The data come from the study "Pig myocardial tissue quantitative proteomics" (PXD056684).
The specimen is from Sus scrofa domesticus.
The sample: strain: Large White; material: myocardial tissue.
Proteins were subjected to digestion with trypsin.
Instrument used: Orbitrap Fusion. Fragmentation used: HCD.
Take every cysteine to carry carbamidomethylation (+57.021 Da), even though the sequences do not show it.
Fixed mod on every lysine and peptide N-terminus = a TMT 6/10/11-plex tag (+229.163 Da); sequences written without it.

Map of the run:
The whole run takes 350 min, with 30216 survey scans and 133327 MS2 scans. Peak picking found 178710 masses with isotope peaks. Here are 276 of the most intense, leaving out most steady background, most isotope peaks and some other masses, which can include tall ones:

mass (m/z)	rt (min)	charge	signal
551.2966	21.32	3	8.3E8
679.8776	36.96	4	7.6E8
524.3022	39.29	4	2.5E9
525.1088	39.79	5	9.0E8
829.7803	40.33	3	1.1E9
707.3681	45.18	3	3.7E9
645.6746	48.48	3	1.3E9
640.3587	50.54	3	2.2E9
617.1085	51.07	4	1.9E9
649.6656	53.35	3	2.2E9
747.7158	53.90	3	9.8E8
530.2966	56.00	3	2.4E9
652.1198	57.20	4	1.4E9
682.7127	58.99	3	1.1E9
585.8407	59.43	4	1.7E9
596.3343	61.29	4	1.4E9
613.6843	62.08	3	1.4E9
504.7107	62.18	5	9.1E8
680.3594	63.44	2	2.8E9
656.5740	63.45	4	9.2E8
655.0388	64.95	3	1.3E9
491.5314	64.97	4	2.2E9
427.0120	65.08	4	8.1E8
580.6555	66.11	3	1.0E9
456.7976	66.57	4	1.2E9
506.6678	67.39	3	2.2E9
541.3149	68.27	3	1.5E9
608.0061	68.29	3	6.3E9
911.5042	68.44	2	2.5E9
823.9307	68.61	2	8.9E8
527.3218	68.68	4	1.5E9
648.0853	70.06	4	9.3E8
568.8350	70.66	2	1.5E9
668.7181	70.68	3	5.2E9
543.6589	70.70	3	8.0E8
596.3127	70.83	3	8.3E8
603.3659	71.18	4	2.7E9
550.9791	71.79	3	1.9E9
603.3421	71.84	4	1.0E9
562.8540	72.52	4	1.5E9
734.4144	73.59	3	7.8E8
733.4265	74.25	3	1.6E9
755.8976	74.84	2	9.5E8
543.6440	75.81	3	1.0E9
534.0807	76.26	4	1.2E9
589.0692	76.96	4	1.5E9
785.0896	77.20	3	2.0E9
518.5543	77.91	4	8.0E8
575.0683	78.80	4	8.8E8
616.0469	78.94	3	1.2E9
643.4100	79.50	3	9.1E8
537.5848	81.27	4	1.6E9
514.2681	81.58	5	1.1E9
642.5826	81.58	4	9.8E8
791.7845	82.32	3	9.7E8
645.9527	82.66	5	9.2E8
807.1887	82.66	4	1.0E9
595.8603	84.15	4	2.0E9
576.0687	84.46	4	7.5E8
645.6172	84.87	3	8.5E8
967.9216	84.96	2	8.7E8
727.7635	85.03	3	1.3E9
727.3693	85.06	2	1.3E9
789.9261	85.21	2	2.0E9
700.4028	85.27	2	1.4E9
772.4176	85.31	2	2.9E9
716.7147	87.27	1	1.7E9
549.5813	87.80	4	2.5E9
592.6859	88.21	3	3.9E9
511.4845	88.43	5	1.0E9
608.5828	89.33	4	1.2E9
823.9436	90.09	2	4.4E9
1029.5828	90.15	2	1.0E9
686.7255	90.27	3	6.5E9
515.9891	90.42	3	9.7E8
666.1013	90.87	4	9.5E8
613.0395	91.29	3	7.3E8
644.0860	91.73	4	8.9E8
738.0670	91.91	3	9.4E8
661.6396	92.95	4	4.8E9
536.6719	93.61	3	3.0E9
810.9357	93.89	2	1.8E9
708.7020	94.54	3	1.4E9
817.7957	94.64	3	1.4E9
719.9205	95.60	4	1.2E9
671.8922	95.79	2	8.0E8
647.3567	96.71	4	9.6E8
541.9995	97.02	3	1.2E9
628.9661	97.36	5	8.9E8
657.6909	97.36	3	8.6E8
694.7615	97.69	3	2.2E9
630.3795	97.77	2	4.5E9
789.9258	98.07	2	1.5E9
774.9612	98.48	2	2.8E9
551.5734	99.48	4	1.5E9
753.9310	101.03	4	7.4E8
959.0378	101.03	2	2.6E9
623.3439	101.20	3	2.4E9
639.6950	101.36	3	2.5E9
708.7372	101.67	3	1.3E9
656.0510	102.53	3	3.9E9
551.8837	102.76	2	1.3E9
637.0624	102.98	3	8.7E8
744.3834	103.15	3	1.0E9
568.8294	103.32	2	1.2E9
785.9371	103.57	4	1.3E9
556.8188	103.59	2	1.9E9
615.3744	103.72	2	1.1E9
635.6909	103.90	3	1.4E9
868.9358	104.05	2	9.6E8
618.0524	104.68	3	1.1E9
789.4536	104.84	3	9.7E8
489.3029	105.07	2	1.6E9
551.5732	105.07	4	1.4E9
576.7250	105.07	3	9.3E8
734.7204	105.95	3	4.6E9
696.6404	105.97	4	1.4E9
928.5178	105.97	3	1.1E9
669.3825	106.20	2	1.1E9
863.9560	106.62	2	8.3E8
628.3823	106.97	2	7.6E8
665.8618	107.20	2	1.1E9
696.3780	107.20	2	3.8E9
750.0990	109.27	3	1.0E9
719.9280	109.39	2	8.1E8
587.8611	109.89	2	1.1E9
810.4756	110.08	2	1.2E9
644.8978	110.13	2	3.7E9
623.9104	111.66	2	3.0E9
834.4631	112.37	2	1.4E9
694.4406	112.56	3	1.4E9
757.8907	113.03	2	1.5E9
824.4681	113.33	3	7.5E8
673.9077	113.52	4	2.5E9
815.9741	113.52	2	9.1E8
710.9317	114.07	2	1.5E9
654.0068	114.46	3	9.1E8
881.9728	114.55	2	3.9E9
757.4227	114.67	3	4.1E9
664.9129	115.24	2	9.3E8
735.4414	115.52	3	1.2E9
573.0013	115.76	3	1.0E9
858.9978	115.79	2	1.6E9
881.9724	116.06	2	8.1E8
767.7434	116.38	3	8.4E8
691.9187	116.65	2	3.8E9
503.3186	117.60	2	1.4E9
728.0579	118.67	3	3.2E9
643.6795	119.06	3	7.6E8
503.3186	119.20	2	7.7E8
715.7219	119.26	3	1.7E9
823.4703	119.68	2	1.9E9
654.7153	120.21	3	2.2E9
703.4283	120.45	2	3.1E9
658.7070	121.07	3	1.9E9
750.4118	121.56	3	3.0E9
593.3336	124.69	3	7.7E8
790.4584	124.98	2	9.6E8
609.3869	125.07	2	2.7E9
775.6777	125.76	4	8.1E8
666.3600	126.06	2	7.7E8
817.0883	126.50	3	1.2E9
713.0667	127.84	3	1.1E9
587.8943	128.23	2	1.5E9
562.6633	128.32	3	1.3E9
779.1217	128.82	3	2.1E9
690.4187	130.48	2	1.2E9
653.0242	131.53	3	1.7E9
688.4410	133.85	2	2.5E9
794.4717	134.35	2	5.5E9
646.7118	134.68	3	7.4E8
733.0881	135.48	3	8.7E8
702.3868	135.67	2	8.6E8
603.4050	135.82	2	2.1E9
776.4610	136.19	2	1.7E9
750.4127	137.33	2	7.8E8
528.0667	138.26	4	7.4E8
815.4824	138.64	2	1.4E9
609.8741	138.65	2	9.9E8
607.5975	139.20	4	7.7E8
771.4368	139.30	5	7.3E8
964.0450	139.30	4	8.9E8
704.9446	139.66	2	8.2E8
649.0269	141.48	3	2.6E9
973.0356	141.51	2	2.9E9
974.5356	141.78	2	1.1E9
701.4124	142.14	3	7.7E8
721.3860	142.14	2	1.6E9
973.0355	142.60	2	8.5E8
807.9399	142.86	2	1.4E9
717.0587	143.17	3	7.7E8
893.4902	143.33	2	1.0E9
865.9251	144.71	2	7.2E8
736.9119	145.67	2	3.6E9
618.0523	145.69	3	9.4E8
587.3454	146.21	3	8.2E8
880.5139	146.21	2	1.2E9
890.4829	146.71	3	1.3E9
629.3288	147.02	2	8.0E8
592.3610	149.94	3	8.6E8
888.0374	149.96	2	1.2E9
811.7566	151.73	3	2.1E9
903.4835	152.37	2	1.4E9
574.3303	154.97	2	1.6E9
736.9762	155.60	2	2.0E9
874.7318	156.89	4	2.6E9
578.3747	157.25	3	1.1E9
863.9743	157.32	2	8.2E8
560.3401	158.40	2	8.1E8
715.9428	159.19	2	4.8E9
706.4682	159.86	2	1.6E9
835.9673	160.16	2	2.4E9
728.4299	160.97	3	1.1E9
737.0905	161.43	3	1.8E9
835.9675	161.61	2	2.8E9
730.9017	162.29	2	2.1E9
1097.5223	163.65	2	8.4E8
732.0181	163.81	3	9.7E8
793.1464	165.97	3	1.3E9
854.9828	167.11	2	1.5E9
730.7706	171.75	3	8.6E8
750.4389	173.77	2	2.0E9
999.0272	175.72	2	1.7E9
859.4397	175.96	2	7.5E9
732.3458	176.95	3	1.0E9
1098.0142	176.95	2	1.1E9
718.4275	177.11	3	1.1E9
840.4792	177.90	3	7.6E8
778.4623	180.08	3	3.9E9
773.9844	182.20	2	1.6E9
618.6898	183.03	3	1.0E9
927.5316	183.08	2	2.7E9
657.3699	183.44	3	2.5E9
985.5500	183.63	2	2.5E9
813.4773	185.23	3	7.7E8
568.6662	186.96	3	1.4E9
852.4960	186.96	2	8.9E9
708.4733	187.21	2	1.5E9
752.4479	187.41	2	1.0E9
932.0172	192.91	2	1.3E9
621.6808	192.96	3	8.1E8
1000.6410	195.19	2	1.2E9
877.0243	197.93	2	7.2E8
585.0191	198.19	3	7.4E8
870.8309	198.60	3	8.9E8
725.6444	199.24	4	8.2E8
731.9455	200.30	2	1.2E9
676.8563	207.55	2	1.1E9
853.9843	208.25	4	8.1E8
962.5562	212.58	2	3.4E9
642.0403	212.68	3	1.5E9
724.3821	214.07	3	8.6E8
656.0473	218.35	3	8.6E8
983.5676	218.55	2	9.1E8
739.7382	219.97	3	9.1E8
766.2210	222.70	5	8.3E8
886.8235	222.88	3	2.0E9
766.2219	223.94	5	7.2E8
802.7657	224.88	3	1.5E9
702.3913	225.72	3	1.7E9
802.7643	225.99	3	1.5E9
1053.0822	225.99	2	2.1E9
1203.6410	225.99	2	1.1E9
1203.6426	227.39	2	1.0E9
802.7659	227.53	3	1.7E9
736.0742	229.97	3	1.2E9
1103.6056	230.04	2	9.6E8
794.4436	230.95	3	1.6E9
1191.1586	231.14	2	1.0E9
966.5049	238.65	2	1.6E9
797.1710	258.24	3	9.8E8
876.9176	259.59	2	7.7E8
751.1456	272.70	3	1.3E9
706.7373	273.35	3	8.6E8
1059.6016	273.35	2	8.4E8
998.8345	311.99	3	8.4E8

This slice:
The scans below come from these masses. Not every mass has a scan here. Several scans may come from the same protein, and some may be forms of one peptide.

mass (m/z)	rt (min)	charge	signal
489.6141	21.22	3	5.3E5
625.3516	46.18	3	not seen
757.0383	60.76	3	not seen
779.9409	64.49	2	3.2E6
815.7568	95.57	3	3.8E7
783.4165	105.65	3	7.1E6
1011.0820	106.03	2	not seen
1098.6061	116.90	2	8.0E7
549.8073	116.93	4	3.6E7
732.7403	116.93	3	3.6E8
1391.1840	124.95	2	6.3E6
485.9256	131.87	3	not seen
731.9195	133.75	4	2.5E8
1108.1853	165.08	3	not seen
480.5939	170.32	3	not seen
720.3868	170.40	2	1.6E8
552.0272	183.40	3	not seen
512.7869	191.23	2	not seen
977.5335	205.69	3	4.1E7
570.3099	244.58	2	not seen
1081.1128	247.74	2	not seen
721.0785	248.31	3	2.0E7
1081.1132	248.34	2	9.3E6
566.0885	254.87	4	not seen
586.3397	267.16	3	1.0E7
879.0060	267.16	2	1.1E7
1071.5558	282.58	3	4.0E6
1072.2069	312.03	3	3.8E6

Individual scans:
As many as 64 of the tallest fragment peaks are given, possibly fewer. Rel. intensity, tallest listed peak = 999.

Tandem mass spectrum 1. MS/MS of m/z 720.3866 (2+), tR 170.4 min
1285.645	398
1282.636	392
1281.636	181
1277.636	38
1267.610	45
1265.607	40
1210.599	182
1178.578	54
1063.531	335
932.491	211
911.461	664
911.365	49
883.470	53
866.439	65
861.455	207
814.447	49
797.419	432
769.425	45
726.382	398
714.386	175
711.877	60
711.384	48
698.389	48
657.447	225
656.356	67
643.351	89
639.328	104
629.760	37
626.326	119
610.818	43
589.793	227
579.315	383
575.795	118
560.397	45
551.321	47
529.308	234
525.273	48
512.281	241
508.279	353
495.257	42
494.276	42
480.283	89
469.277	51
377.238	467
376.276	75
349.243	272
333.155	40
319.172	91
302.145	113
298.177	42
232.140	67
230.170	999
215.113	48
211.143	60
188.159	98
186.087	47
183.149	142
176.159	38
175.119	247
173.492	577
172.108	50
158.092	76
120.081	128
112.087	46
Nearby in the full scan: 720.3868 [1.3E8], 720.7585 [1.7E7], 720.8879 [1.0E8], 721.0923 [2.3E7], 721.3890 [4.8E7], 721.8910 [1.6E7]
Best match: FMAFANPLSGR (prob. 0.99)
Ions assigned:
112.087  immonium R-NH3
120.081  immonium F
158.092  y(1)-NH3
175.119  y(1)
183.149  int PL-CO
186.087  int AN
211.143  int PL
215.113  y(2)-NH3
230.170  cleaved tag
232.140  y(2)
298.177  int PLS
302.145  y(3)-NH3
319.172  y(3)
333.155  int FAN
349.243  a(1)
377.238  b(1)
480.283  a(2)
508.279  b(2)
512.281  y(5)-NH3
529.308  y(5)
551.321  a(3)
579.315  b(3)
626.326  y(6)-NH3
643.351  y(6)
698.389  a(4)
711.384  p-H2O++
711.877  p-NH3++
714.386  y(7)
726.382  b(4)
769.425  a(5)
797.419  b(5)
861.455  y(8)
883.470  a(6)
911.461  b(6)
932.491  y(9)
1063.531  y(10)

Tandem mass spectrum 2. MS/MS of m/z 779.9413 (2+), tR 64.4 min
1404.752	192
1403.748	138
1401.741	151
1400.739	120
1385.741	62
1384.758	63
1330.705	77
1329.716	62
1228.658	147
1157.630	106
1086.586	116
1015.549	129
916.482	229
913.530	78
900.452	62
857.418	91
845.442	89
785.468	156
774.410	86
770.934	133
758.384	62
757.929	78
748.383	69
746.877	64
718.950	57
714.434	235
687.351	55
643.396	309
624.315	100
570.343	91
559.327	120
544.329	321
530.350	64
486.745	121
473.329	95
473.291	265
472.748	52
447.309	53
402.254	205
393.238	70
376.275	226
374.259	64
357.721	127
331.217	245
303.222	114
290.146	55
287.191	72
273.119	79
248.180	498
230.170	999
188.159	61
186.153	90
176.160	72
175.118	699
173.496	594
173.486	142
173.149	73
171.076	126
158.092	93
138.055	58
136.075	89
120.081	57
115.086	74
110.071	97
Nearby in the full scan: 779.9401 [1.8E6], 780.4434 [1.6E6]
Best match: TAAAVAAQSGVLDR (prob. 0.99)
Ions assigned:
158.092  y(1)-NH3
175.118  y(1)
230.170  cleaved tag
273.119  y(2)-NH3
290.146  y(2)
303.222  a(1)
331.217  b(1)
374.259  a(2)
402.254  b(2)
473.291  b(3)
544.329  b(4)
643.396  b(5)
714.434  b(6)
770.934  p-H2O++
774.410  y(7)
785.468  b(7)
845.442  y(8)
913.530  b(8)
916.482  y(9)
1015.549  y(10)
1086.586  y(11)
1157.630  y(12)
1228.658  y(13)
1384.758  b(13)

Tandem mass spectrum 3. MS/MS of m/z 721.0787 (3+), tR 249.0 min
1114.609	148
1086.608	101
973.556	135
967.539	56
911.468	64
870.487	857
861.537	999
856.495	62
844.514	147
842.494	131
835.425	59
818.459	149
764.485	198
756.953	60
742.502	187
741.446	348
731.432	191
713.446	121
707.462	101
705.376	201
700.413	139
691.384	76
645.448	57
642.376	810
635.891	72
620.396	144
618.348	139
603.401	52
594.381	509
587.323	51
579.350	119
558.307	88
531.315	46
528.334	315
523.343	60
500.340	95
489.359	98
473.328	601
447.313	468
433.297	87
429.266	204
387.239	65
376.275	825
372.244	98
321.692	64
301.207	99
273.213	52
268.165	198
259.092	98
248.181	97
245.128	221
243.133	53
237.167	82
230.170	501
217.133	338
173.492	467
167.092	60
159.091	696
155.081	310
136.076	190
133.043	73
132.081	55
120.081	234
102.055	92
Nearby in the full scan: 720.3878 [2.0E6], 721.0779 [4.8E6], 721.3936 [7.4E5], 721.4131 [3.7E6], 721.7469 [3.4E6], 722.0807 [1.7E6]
Best match: AAGVNVEPFWPGLFAK (prob. 0.99)
Ions assigned:
102.055  immonium E
120.081  immonium F
155.081  int PG
159.091  immonium W
217.133  int PF-CO
230.170  cleaved tag
245.128  int PF
268.165  int PGL
273.213  a(1)
301.207  b(1)
372.244  b(2)
376.275  y(1)
429.266  b(3)
447.313  y(2)
500.340  a(4)
528.334  b(4)
594.381  y(3)
642.376  b(5)
707.462  y(4)
713.446  a(6)
741.446  b(6)
764.485  y(5)
842.494  a(7)
844.514  y(6)-NH3
861.537  y(6)
870.487  b(7)
967.539  b(8)
1086.608  a(9)
1114.609  b(9)

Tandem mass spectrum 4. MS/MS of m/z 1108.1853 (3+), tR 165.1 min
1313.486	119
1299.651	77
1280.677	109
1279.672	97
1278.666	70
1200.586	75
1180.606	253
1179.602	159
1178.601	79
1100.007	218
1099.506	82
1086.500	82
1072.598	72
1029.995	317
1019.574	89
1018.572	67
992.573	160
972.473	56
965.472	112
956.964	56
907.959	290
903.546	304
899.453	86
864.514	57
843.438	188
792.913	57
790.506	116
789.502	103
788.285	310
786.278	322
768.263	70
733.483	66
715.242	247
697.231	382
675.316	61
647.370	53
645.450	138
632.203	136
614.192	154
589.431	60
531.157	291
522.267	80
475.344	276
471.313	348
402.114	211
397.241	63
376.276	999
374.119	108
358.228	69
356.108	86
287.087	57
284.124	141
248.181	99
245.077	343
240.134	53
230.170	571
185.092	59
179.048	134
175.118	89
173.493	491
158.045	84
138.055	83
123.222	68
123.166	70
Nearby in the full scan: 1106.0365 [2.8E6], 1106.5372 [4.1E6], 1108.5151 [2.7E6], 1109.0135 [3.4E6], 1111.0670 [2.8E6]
Best match: VAAPPQAQPEGAPAPAAPAEEEEDEYAGGLC isolated at M+1 (prob. 0.60)
Ions assigned:
179.048  y(1)
230.170  cleaved tag
471.313  b(3)
864.514  b(7)
992.573  b(8)
1072.598  b(9)-NH3

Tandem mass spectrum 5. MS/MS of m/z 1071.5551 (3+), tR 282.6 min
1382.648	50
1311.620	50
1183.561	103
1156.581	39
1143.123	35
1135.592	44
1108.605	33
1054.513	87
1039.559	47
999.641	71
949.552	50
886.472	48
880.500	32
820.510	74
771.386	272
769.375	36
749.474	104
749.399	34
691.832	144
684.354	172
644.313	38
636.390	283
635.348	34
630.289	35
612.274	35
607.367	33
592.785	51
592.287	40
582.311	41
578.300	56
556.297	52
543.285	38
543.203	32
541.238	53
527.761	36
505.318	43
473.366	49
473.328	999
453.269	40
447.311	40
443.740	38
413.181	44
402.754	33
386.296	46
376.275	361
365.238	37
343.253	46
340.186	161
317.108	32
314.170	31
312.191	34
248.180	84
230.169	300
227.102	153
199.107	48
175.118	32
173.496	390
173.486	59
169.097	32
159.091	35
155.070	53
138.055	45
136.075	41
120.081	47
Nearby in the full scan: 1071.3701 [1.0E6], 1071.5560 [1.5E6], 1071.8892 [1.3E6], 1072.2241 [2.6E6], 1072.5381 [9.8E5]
Best match: YYQSPWEQAISNDPELLEALYPK (prob. 0.99)
Ions assigned:
136.075  immonium Y
159.091  immonium W
199.107  int PE-CO
227.102  int PE
230.169  cleaved tag
314.170  int LEA
317.108  int SND
340.186  int PEL
365.238  a(1)
376.275  y(1)
413.181  int PWE
453.269  int PELL
473.328  y(2)
541.238  int PWEQ
556.297  b(2)
582.311  int PELLE
612.274  int PWEQA
636.390  y(3)
684.354  b(3)
749.474  y(4)
771.386  b(4)
820.510  y(5)
949.552  y(6)
1054.513  b(6)
1183.561  b(7)
1311.620  b(8)
1382.648  b(9)

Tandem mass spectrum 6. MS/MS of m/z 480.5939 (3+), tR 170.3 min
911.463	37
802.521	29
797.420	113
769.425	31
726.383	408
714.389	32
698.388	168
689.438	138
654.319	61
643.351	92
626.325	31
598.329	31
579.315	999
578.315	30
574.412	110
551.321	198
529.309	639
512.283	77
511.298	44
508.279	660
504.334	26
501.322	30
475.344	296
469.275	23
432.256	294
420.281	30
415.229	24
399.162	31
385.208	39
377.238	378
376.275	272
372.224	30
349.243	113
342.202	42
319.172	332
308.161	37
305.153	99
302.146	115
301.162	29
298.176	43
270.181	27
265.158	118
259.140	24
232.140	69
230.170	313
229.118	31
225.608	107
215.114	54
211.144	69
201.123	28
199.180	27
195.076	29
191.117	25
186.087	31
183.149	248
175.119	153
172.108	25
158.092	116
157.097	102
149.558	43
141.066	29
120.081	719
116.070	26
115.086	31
Same neutral mass as scan 1, at another charge and at about the same time. Recurring here: that scan's b(5), b(6), y(1), y(2), y(3), y(5), y(6) and y(7).
Best match: FMAFANPLSGR (prob. 0.99)
Ions assigned:
120.081  immonium F
158.092  y(1)-NH3
175.119  y(1)
183.149  int PL-CO
186.087  int AN
201.123  int LS
211.144  int PL
215.114  y(2)-NH3
230.170  cleaved tag
232.140  y(2)
265.158  y(5)++
298.176  int PLS
301.162  y(3)-H2O
302.146  y(3)-NH3
319.172  y(3)
349.243  a(1)
377.238  b(1)
415.229  y(4)-NH3
432.256  y(4)
508.279  b(2)
511.298  y(5)-H2O
512.283  y(5)-NH3
529.309  y(5)
551.321  a(3)
579.315  b(3)
626.325  y(6)-NH3
643.351  y(6)
698.388  a(4)
714.389  y(7)
726.383  b(4)
769.425  a(5)
797.420  b(5)
911.463  b(6)

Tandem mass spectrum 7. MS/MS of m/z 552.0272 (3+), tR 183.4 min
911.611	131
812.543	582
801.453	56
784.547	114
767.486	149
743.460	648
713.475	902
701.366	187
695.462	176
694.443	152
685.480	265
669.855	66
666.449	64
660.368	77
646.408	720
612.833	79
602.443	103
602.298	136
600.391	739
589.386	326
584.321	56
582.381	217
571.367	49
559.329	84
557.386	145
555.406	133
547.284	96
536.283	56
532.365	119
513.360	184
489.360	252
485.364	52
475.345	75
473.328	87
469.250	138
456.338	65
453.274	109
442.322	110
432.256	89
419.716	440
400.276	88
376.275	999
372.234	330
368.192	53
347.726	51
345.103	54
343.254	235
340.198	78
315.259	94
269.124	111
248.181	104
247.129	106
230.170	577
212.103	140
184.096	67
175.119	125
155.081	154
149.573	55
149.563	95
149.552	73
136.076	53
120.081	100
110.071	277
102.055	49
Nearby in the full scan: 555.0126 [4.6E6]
Best match: LGLSLVVPGGGVK (prob. 0.99)
Ions assigned:
155.081  int PG
212.103  int PGG
230.170  cleaved tag
269.124  int PGGG
315.259  a(1)
343.254  b(1)
368.192  int PGGGV
372.234  y(6)++
376.275  y(1)
400.276  b(2)
475.345  y(2)
485.364  a(3)
513.360  b(3)
532.365  y(3)
582.381  b(4)-H2O
589.386  y(4)
600.391  b(4)
646.408  y(5)
685.480  a(5)
695.462  b(5)-H2O
713.475  b(5)
743.460  y(6)
784.547  a(6)
812.543  b(6)
911.611  b(7)

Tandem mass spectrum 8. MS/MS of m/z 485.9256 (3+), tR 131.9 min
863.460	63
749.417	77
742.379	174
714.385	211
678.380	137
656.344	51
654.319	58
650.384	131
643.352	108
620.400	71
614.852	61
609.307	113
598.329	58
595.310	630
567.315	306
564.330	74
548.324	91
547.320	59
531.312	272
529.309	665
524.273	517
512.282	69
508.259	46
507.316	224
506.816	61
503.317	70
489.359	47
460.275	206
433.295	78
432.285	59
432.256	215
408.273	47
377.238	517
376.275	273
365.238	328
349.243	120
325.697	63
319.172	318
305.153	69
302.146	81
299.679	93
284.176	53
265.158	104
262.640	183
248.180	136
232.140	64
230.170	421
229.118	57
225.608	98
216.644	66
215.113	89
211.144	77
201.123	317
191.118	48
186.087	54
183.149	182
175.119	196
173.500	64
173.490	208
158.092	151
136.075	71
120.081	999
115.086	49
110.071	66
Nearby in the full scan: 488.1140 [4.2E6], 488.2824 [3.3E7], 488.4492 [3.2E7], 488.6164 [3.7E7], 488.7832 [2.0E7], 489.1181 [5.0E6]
Relative to scan 6, the neutral mass is about 16.00 Da heavier. Recurring here: that scan's y(1), y(2), y(3), y(4), y(5), y(5)++, y(6) and y(7). Shifted by that mass: scan 6's b(2) to 524.273, b(3) to 595.310, b(4) to 742.379.
Best match: FM[Oxidation]AFANPLSGR (prob. 0.99)
Ions assigned:
120.081  immonium F
158.092  y(1)-NH3
175.119  y(1)
183.149  int PL-CO
186.087  int AN
201.123  int LS
211.144  int PL
215.113  y(2)-NH3
230.170  cleaved tag
232.140  y(2)
265.158  y(5)++
302.146  y(3)-NH3
319.172  y(3)
349.243  a(1)
377.238  b(1)
432.256  y(4)
460.275  b(2)-CH4SO
512.282  y(5)-NH3
524.273  b(2)
529.309  y(5)
531.312  b(3)-CH4SO
567.315  a(3)
595.310  b(3)
643.352  y(6)
678.380  b(4)-CH4SO
714.385  y(7)
742.379  b(4)
749.417  b(5)-CH4SO
863.460  b(6)-CH4SO

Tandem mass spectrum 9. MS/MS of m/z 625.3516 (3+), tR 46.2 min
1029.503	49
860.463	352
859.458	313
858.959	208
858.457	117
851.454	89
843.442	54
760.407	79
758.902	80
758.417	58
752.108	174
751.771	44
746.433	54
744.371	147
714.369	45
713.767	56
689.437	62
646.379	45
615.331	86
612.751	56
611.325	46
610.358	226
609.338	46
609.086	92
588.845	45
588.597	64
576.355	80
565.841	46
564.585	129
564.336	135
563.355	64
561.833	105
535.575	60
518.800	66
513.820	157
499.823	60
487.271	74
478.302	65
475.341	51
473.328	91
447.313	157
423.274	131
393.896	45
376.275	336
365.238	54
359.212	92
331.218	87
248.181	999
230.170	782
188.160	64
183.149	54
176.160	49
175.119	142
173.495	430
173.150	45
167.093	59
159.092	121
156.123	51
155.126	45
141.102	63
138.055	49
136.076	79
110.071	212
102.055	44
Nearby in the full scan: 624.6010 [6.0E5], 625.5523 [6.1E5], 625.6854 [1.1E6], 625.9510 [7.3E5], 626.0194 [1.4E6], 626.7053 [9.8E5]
Best match: EQQEVADRLEAK (prob. 0.99)
Ions assigned:
102.055  immonium E
230.170  cleaved tag
331.218  a(1)
359.212  b(1)
376.275  y(1)
423.274  y(5)++
447.313  y(2)
487.271  b(2)
565.841  y(8)++
576.355  y(3)
615.331  b(3)
689.437  y(4)
714.369  b(10)++
744.371  b(4)
758.417  y(11)++
843.442  b(5)
1029.503  b(7)

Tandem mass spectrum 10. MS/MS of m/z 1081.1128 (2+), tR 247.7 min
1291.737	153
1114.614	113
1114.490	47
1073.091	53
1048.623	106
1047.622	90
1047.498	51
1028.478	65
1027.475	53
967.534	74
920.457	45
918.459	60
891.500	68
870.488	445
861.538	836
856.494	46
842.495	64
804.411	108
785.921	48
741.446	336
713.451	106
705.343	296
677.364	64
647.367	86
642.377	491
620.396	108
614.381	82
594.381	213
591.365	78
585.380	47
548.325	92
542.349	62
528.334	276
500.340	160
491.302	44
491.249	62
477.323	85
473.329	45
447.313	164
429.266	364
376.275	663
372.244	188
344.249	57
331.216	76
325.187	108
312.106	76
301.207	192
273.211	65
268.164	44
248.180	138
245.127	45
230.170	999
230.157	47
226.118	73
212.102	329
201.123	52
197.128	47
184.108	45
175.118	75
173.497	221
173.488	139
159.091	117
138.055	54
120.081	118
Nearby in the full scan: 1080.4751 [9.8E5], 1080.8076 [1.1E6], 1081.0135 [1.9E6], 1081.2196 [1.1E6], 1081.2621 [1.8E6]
Same neutral mass as scan 3, at another charge. The peaks in common include scan 3's b(6), b(7), b(8), b(9), y(1), y(2), y(3) and y(6).
Best match: AAGVNVEPFWPGLFAK (prob. 0.99)
Ions assigned:
120.081  immonium F
159.091  immonium W
230.170  cleaved tag
245.127  int PF
268.164  int PGL
273.211  a(1)
301.207  b(1)
344.249  a(2)
372.244  b(2)
376.275  y(1)
429.266  b(3)
447.313  y(2)
500.340  a(4)
528.334  b(4)
594.381  y(3)
614.381  a(5)
642.377  b(5)
713.451  a(6)
741.446  b(6)
842.495  a(7)
861.538  y(6)
870.488  b(7)
967.534  b(8)
1047.622  y(7)
1048.623  y(7) isotope
1114.614  b(9)
1291.737  y(9)
Another precursor seems to contribute: QAIDDDCNQTGQM[Oxidation]TAGFLDWPQGTFASQVTLEGDK (4+), giving y(2) 491.302, b(3) 542.349, y(3) 548.325, y(4) 677.364, y(6) 891.500

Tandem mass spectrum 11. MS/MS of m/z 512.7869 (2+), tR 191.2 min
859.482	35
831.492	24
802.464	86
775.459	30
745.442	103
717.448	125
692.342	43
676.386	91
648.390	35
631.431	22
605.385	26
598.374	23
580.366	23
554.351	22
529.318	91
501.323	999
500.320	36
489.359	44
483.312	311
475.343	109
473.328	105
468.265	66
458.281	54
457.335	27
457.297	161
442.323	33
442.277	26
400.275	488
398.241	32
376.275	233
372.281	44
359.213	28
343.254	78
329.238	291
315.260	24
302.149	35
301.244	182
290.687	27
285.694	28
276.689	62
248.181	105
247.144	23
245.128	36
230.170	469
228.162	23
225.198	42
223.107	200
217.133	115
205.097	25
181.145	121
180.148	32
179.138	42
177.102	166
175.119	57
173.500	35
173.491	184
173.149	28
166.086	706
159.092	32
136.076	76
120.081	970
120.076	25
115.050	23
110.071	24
Best match: VATPFGGF (prob. 0.99)
Ions assigned:
115.050  int GG
120.081  immonium F
166.086  y(1)
205.097  y(2)-H2O
217.133  int PF-CO
223.107  y(2)
230.170  cleaved tag
245.128  int PF
301.244  a(1)
302.149  int PFG
329.238  b(1)
372.281  a(2)
400.275  b(2)
473.328  a(3)
483.312  b(3)-H2O
501.323  b(3)
580.366  b(4)-H2O
598.374  b(4)
717.448  a(5)
745.442  b(5)
802.464  b(6)
831.492  a(7)
859.482  b(7)

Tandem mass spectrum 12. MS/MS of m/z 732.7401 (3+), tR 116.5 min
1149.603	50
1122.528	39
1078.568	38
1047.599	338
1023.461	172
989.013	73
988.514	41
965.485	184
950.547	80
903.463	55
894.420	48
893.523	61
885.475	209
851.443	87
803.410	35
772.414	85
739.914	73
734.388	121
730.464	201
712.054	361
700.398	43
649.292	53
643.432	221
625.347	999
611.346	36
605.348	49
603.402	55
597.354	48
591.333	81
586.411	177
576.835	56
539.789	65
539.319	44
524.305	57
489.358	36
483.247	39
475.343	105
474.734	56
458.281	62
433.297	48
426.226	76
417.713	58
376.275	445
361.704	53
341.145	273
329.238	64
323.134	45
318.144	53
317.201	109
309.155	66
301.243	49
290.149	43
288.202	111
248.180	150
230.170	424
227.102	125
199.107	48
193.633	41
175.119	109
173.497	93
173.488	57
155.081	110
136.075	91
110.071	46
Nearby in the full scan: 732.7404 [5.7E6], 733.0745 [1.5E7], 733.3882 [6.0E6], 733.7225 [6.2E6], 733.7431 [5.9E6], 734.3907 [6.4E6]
Best match: SPPNPENIAPGYSGPLK (prob. 0.99)
Ions assigned:
136.075  immonium Y
155.081  int PG
199.107  int PE-CO
227.102  int PE
230.170  cleaved tag
309.155  int PPN
317.201  b(1)
318.144  int PGY
323.134  int NPE-H2O
341.145  int NPE
376.275  y(1)
489.358  y(2)
524.305  y(8)++
586.411  y(3)
597.354  a(4)
625.347  b(4)
643.432  y(4)
649.292  int PPNPEN
730.464  y(5)
851.443  b(6)
893.523  y(6)
950.547  y(7)
965.485  b(7)
1047.599  y(8)
1078.568  b(8)
1149.603  b(9)

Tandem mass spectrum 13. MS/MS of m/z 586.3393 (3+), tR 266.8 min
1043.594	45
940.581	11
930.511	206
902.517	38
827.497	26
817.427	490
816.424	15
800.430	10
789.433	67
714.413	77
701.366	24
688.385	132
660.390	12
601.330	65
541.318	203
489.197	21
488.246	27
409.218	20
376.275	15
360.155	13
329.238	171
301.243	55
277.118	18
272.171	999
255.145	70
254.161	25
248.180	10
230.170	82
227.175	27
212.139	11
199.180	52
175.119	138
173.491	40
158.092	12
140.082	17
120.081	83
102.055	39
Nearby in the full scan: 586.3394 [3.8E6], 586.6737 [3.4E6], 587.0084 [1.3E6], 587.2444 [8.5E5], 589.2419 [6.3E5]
Best match: VPDFELLLLTDPR (prob. 0.99)
Ions assigned:
102.055  immonium E
120.081  immonium F
158.092  y(1)-NH3
175.119  y(1)
199.180  int LL-CO
227.175  int LL
230.170  cleaved tag
254.161  y(2)-H2O
255.145  y(2)-NH3
272.171  y(2)
277.118  int FE
301.243  a(1)
329.238  b(1)
360.155  int PDF
488.246  y(4)
489.197  int PDFE
541.318  b(3)
601.330  y(5)
660.390  a(4)
688.385  b(4)
714.413  y(6)
789.433  a(5)
817.427  b(5)
827.497  y(7)
902.517  a(6)
930.511  b(6)
940.581  y(8)
1043.594  b(7)

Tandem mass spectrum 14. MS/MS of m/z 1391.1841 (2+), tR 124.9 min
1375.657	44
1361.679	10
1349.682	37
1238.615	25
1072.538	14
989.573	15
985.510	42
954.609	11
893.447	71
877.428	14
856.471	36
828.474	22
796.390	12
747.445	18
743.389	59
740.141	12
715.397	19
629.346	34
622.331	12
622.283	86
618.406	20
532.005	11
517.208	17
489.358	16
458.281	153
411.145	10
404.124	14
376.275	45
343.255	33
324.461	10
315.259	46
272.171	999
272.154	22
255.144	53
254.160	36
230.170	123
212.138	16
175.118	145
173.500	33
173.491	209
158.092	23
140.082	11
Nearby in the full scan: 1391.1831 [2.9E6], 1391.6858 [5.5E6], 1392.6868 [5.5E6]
Best match: LDGNNLESGSQQAPFTPPNTPDPR (prob. 0.99)
Ions assigned:
158.092  y(1)-NH3
175.118  y(1)
230.170  cleaved tag
254.160  y(2)-H2O
255.144  y(2)-NH3
272.171  y(2)
315.259  a(1)
343.255  b(1)
458.281  b(2)
622.283  int PPNTPD
629.346  b(4)
715.397  a(5)
743.389  b(5)
796.390  y(7)
828.474  a(6)
856.471  b(6)
893.447  y(8)
985.510  b(7)
1072.538  b(8)
1238.615  y(11)

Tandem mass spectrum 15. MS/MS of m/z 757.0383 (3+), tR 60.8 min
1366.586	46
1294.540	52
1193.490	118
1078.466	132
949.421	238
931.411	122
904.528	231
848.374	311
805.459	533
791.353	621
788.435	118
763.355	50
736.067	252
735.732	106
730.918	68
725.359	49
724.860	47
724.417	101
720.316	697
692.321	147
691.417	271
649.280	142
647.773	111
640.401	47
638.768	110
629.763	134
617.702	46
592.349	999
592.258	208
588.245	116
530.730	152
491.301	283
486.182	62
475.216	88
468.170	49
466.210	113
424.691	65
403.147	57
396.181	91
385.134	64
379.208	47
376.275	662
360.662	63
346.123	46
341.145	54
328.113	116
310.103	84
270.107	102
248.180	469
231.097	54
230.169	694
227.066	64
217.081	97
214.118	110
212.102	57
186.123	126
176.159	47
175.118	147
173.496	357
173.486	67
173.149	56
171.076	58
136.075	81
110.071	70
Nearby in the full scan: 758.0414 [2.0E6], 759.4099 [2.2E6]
Best match: SCDGAAGTEDTAVNVTDK (prob. 0.99)
Ions assigned:
186.123  int VN-CO
214.118  int VN
217.081  int DT
230.169  cleaved tag
231.097  int TE
328.113  int TED-H2O
346.123  int TED
376.275  y(1)
403.147  int GTED
491.301  y(2)
592.258  b(3)
592.349  y(3)
649.280  b(4)
691.417  y(4)
692.321  a(5)
720.316  b(5)
763.355  a(6)
788.435  y(5)-NH3
791.353  b(6)
805.459  y(5)
848.374  b(7)
904.528  y(6)
931.411  b(8)-H2O
949.421  b(8)
1078.466  b(9)
1193.490  b(10)
1294.540  b(11)

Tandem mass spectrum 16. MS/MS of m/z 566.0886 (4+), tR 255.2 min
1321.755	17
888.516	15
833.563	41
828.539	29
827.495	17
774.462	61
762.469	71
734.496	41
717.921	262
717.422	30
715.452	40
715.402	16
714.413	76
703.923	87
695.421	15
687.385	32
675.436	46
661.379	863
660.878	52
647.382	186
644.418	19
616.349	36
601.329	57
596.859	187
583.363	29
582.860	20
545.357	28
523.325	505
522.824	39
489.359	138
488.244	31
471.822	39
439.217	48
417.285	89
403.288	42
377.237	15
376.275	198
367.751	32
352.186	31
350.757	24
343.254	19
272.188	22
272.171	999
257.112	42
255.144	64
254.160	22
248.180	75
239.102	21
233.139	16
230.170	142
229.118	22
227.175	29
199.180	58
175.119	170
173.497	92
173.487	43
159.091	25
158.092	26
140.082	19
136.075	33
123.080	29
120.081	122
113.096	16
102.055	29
Relative to scan 13, this peptide measures about 504.33 Da heavier. Shared peaks include that scan's y(1), y(2), y(4), y(5), y(6) and y(7). Shifted by that mass: that scan's b(1) to 833.563 (b(3) here), b(5) to 1321.755 (b(7) here).
Best match: FKVPDFELLLLTDPR (prob. 0.99)
Ions assigned:
102.055  immonium E
120.081  immonium F
158.092  y(1)-NH3
175.119  y(1)
199.180  int LL-CO
227.175  int LL
230.170  cleaved tag
254.160  y(2)-H2O
255.144  y(2)-NH3
272.171  y(2)
367.751  b(2)++
377.237  b(1)
417.285  b(3)++
488.244  y(4)
523.325  b(5)++
596.859  b(6)++
601.329  y(5)
661.379  b(7)++
714.413  y(6)
717.921  b(8)++
734.496  b(2)
774.462  b(9)++
827.495  y(7)
833.563  b(3)
1321.755  b(7)

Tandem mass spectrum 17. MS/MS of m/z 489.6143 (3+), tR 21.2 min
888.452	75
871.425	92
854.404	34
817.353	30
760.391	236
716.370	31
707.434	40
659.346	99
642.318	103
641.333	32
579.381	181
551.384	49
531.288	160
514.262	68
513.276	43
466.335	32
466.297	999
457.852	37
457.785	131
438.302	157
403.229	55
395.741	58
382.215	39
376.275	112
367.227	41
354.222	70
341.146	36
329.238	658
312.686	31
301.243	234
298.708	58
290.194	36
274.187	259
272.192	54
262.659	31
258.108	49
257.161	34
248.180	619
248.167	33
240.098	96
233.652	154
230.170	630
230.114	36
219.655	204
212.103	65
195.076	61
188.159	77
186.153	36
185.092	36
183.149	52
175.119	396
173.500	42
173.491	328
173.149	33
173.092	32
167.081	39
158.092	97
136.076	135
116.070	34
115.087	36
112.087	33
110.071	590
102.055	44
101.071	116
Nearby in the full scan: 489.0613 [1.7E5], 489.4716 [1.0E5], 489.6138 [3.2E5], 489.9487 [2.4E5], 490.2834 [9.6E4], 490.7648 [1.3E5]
Best match: VHLQTQQEVR (prob. 0.99)
Ions assigned:
101.071  immonium Q
102.055  immonium E
110.071  immonium H
112.087  immonium R-NH3
158.092  y(1)-NH3
175.119  y(1)
212.103  int QT-H2O
230.114  int QT
230.170  cleaved tag
233.652  b(2)++
240.098  int QE-H2O
257.161  y(2)-NH3
258.108  int QE
274.187  y(2)
290.194  b(3)++
301.243  a(1)
329.238  b(1)
354.222  b(4)++
395.741  b(5)-H2O++
403.229  y(3)
438.302  a(2)
466.297  b(2)
513.276  y(4)-H2O
514.262  y(4)-NH3
531.288  y(4)
551.384  a(3)
579.381  b(3)
641.333  y(5)-H2O
642.318  y(5)-NH3
659.346  y(5)
707.434  b(4)
760.391  y(6)
871.425  y(7)-NH3
888.452  y(7)

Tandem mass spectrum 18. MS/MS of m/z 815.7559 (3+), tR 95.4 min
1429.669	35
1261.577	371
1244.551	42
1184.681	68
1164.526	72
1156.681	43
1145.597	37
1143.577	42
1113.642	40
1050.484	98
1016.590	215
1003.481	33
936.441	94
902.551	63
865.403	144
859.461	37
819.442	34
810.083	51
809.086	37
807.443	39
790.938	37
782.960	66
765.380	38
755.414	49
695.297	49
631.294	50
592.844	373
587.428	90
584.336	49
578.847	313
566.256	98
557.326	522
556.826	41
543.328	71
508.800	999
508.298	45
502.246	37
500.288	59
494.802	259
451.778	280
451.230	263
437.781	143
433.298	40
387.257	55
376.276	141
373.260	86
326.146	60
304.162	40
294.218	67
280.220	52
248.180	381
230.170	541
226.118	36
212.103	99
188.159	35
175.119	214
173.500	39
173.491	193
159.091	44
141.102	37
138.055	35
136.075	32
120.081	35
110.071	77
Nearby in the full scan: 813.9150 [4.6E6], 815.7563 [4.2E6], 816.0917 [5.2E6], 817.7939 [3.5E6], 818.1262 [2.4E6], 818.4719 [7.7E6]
Best match: KWENPAPNNAGLEDFER (prob. 0.99)
Ions assigned:
120.081  immonium F
159.091  immonium W
175.119  y(1)
212.103  int NP
226.118  y(3)++
230.170  cleaved tag
294.218  b(1)++
304.162  y(2)
326.146  int PNN
387.257  b(2)++
451.230  y(3)
451.778  b(3)++
500.288  b(4)-NH3++
508.800  b(4)++
557.326  b(5)++
566.256  y(4)
584.336  b(6)-NH3++
587.428  b(1)
592.844  b(6)++
631.294  y(11)++
695.297  y(5)
755.414  b(9)++
790.938  b(10)++
810.083  p-NH3+++
819.442  b(11)++
865.403  y(7)
902.551  b(3)
936.441  y(8)
1016.590  b(4)
1050.484  y(9)
1113.642  b(5)
1156.681  a(6)
1164.526  y(10)
1184.681  b(6)
1244.551  y(11)-NH3
1261.577  y(11)
1429.669  y(13)

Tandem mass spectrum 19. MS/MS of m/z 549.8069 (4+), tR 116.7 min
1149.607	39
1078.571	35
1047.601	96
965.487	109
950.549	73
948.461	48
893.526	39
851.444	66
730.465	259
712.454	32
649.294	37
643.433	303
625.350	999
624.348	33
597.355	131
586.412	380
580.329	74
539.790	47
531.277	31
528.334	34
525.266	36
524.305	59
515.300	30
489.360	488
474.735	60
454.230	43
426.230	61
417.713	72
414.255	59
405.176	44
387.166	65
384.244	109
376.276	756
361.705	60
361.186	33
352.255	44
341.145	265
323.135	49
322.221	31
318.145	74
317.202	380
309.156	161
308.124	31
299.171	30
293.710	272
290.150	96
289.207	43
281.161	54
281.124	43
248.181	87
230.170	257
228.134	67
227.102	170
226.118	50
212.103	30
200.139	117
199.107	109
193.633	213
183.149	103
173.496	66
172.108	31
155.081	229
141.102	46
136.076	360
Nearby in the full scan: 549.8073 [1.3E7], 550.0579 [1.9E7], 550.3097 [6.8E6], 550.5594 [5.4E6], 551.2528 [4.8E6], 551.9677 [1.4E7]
The same neutral mass as scan 12, at another charge and at about the same time. The peaks in common include that scan's y(2), y(3), y(4), y(5), y(6), y(7), y(8) and y(8)++.
Best match: SPPNPENIAPGYSGPLK (prob. 0.99)
Ions assigned:
136.076  immonium Y
155.081  int PG
199.107  int PE-CO
200.139  int NI-CO
212.103  int PN
226.118  int APG
227.102  int PE
228.134  int NI
230.170  cleaved tag
289.207  a(1)
293.710  y(3)++
299.171  int NIA
308.124  int GYS
309.156  int PPN
317.202  b(1)
318.145  int PGY
322.221  y(4)++
323.135  int NPE-H2O
341.145  int NPE
376.276  y(1)
405.176  int PGYS
414.255  b(2)
454.230  int PENI
489.360  y(2)
515.300  y(8)-H2O++
524.305  y(8)++
525.266  int PENIA
586.412  y(3)
597.355  a(4)
625.350  b(4)
643.433  y(4)
649.294  int PPNPEN
712.454  y(5)-H2O
730.465  y(5)
851.444  b(6)
893.526  y(6)
948.461  b(7)-NH3
950.549  y(7)
965.487  b(7)
1047.601  y(8)
1078.571  b(8)
1149.607  b(9)

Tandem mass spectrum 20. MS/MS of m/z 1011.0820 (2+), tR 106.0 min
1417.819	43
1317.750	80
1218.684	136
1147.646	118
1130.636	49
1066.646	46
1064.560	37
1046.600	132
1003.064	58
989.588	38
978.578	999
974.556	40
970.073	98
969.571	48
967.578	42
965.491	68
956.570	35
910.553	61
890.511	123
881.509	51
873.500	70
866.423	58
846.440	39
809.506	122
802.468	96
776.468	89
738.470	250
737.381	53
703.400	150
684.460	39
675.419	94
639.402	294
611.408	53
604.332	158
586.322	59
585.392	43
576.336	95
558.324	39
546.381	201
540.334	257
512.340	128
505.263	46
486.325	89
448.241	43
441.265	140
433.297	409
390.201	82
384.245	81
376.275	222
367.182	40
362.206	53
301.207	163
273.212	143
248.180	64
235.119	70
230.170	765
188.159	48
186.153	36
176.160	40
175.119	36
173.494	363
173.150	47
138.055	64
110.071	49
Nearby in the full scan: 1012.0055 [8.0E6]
Best match: no reliable match
A peptide near this m/z would explain some peaks: AM[Oxidation]GVVVATGVNTEIGK (2+), giving y(1) 376.275, y(2) 433.297, b(2) 448.241, b(3) 505.263, y(3) 546.381, b(4) 604.332, y(4) 675.419, b(5) 703.400, y(5) 776.468, b(6) 802.468, y(6) 890.511, b(8) 974.556, y(7) 989.588, y(8) 1046.600, y(9) 1147.646, y(10) 1218.684, y(11) 1317.750

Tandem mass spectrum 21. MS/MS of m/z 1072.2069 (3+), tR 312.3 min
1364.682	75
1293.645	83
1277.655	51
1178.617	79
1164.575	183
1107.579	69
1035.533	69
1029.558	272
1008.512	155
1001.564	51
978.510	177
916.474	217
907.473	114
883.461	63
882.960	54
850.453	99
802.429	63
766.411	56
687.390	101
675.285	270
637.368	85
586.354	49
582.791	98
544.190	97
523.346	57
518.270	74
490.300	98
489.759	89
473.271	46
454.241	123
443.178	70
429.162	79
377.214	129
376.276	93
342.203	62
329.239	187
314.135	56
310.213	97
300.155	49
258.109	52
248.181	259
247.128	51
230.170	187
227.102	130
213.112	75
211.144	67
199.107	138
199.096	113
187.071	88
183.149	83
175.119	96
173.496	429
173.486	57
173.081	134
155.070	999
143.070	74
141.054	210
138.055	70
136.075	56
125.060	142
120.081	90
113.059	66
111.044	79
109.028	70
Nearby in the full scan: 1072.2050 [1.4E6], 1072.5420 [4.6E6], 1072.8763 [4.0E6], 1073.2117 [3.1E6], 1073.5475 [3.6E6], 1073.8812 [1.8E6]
Best match: GWISENIPIVITTEPTEDTTIPESDDL (prob. 0.90)
Ions assigned:
230.170  cleaved tag
247.128  y(2)
473.271  b(2)
586.354  b(3)
675.285  y(6)
802.429  b(5)
916.474  b(6)
1001.564  a(7)
1029.558  b(7)
Another precursor seems to contribute: VPSSSYGAGELLDFSLADAVNQEFLTTR (3+), giving y(1) 175.119, y(3) 377.214, y(4) 490.300, y(5) 637.368, b(5) 687.390, y(6) 766.411, b(6) 850.453, b(7) 907.473, b(8) 978.510, y(8) 1008.512, b(9) 1035.533, y(9) 1107.579, b(10) 1164.575, y(10) 1178.617, b(11) 1277.655, y(11) 1293.645, y(12) 1364.682

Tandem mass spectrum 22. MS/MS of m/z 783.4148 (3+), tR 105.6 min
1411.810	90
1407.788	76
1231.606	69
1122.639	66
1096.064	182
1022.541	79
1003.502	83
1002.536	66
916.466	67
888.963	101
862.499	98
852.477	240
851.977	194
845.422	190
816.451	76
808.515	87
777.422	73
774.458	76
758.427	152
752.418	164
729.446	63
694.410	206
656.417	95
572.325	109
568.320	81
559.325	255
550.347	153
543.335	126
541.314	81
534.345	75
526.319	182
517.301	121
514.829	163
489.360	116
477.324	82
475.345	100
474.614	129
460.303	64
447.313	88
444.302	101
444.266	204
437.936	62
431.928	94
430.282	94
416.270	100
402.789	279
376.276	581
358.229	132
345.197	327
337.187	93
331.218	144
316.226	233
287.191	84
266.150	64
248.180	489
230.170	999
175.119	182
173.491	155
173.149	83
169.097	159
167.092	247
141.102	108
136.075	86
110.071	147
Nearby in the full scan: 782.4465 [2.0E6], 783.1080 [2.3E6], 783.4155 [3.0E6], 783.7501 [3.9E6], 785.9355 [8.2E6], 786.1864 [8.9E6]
Best match: DVQGTDASLDEELDRVK (prob. 0.99)
Ions assigned:
230.170  cleaved tag
316.226  y(3)++
345.197  b(1)
376.276  y(1)
416.270  a(2)
430.282  y(5)++
444.266  b(2)
475.345  y(2)
559.325  y(7)++
572.325  b(3)
729.446  y(4)-NH3
752.418  y(11)++
845.422  b(6)
888.963  y(14)++
916.466  b(7)
1002.536  y(16)++
1231.606  b(10)

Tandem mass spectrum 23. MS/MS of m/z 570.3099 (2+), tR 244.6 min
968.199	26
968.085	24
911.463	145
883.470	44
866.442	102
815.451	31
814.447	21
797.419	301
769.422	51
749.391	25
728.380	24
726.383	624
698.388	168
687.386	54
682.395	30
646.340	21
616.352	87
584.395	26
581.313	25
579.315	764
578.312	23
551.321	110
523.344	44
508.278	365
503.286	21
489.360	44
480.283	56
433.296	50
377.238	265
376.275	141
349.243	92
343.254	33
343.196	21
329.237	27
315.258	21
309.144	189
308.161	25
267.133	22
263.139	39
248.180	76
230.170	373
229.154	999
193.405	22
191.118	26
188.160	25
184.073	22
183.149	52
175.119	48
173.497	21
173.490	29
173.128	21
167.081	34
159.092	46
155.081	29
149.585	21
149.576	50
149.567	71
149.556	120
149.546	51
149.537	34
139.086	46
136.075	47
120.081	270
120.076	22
Compared with scan 1, this peptide measures about 300.15 Da lighter. Shared peaks include scan 1's b(1), b(2), b(3), b(4), b(5) and b(6). Moved by the same mass: that scan's y(5) to 229.154 (y(2) here), y(6) to 343.196 (y(3) here).
Best match: FMAFANPL (prob. 0.98)
Ions assigned:
120.081  immonium F
229.154  y(2)
230.170  cleaved tag
343.196  y(3)
349.243  a(1)
377.238  b(1)
480.283  a(2)
508.278  b(2)
551.321  a(3)
579.315  b(3)
698.388  a(4)
726.383  b(4)
769.422  a(5)
797.419  b(5)
883.470  a(6)
911.463  b(6)

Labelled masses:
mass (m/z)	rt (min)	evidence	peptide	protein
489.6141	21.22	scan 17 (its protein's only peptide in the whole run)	VHLQTQQEVR	Mitochondrial dicarboxylate carrier (A0A8D0SYR9) (rests on one peptide)
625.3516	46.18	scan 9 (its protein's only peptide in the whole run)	EQQEVADRLEAK	RBBP9 (rests on one peptide)
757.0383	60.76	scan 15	SCDGAAGTEDTAVNVTDK	KANK2
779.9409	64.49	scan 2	TAAAVAAQSGVLDR	SQOR
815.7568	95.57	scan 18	KWENPAPNNAGLEDFER	PRKACB
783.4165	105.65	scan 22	DVQGTDASLDEELDRVK	STOML2
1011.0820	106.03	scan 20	unknown	-
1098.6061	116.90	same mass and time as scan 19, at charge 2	SPPNPENIAPGYSGPLK	Myozenin 2 (A0A4X1V397)
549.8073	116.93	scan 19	SPPNPENIAPGYSGPLK	Myozenin 2 (A0A4X1V397)
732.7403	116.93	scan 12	SPPNPENIAPGYSGPLK	Myozenin 2 (A0A4X1V397)
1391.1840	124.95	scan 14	LDGNNLESGSQQAPFTPPNTPDPR	Myozenin 2 (A0A4X1V397)
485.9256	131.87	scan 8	FM[Oxidation]AFANPLSGR	Myozenin 2 (A0A4X1V397)
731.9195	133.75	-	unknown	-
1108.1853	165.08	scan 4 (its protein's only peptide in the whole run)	VAAPPQAQPEGAPAPAAPAEEEEDEYAGGLC isolated at M+1 (uncertain)	Gamma-soluble NSF attachment protein (A0A8D1I8B4), if the peptide is right (rests on one peptide)
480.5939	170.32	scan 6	FMAFANPLSGR	Myozenin 2 (A0A4X1V397)
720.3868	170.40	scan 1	FMAFANPLSGR	Myozenin 2 (A0A4X1V397)
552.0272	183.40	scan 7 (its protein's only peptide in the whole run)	LGLSLVVPGGGVK	Gamma-soluble NSF attachment protein (A0A8D1I8B4) (rests on one peptide)
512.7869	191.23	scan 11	VATPFGGF	Myozenin 2 (A0A4X1V397)
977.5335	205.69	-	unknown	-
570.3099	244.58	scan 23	FMAFANPL	Myozenin 2 (A0A4X1V397)
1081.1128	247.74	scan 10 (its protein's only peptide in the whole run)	AAGVNVEPFWPGLFAK	Large ribosomal subunit protein P1 (A0A8D1T871) (rests on one peptide)
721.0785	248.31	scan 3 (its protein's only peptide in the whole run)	AAGVNVEPFWPGLFAK	Large ribosomal subunit protein P1 (A0A8D1T871) (rests on one peptide)
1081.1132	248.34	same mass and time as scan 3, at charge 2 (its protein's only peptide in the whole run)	AAGVNVEPFWPGLFAK	Large ribosomal subunit protein P1 (A0A8D1T871) (rests on one peptide)
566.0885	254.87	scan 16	FKVPDFELLLLTDPR	Myozenin 2 (A0A4X1V397)
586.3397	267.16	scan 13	VPDFELLLLTDPR	Myozenin 2 (A0A4X1V397)
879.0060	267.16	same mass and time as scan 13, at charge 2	VPDFELLLLTDPR	Myozenin 2 (A0A4X1V397)
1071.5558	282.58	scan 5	YYQSPWEQAISNDPELLEALYPK	Myozenin 2 (A0A4X1V397)
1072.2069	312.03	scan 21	GWISENIPIVITTEPTEDTTIPESDDL	Myozenin 2 (A0A4X1V397)

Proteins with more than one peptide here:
- Scans 1, 5, 6, 8, 11, 12, 13, 14, 16, 19, 21 and 23: 9 peptides of Myozenin 2 (A0A4X1V397). These scans cover residues 103-143, 158-180, 199-206, 215-240 and 249-275 of its 275 residues.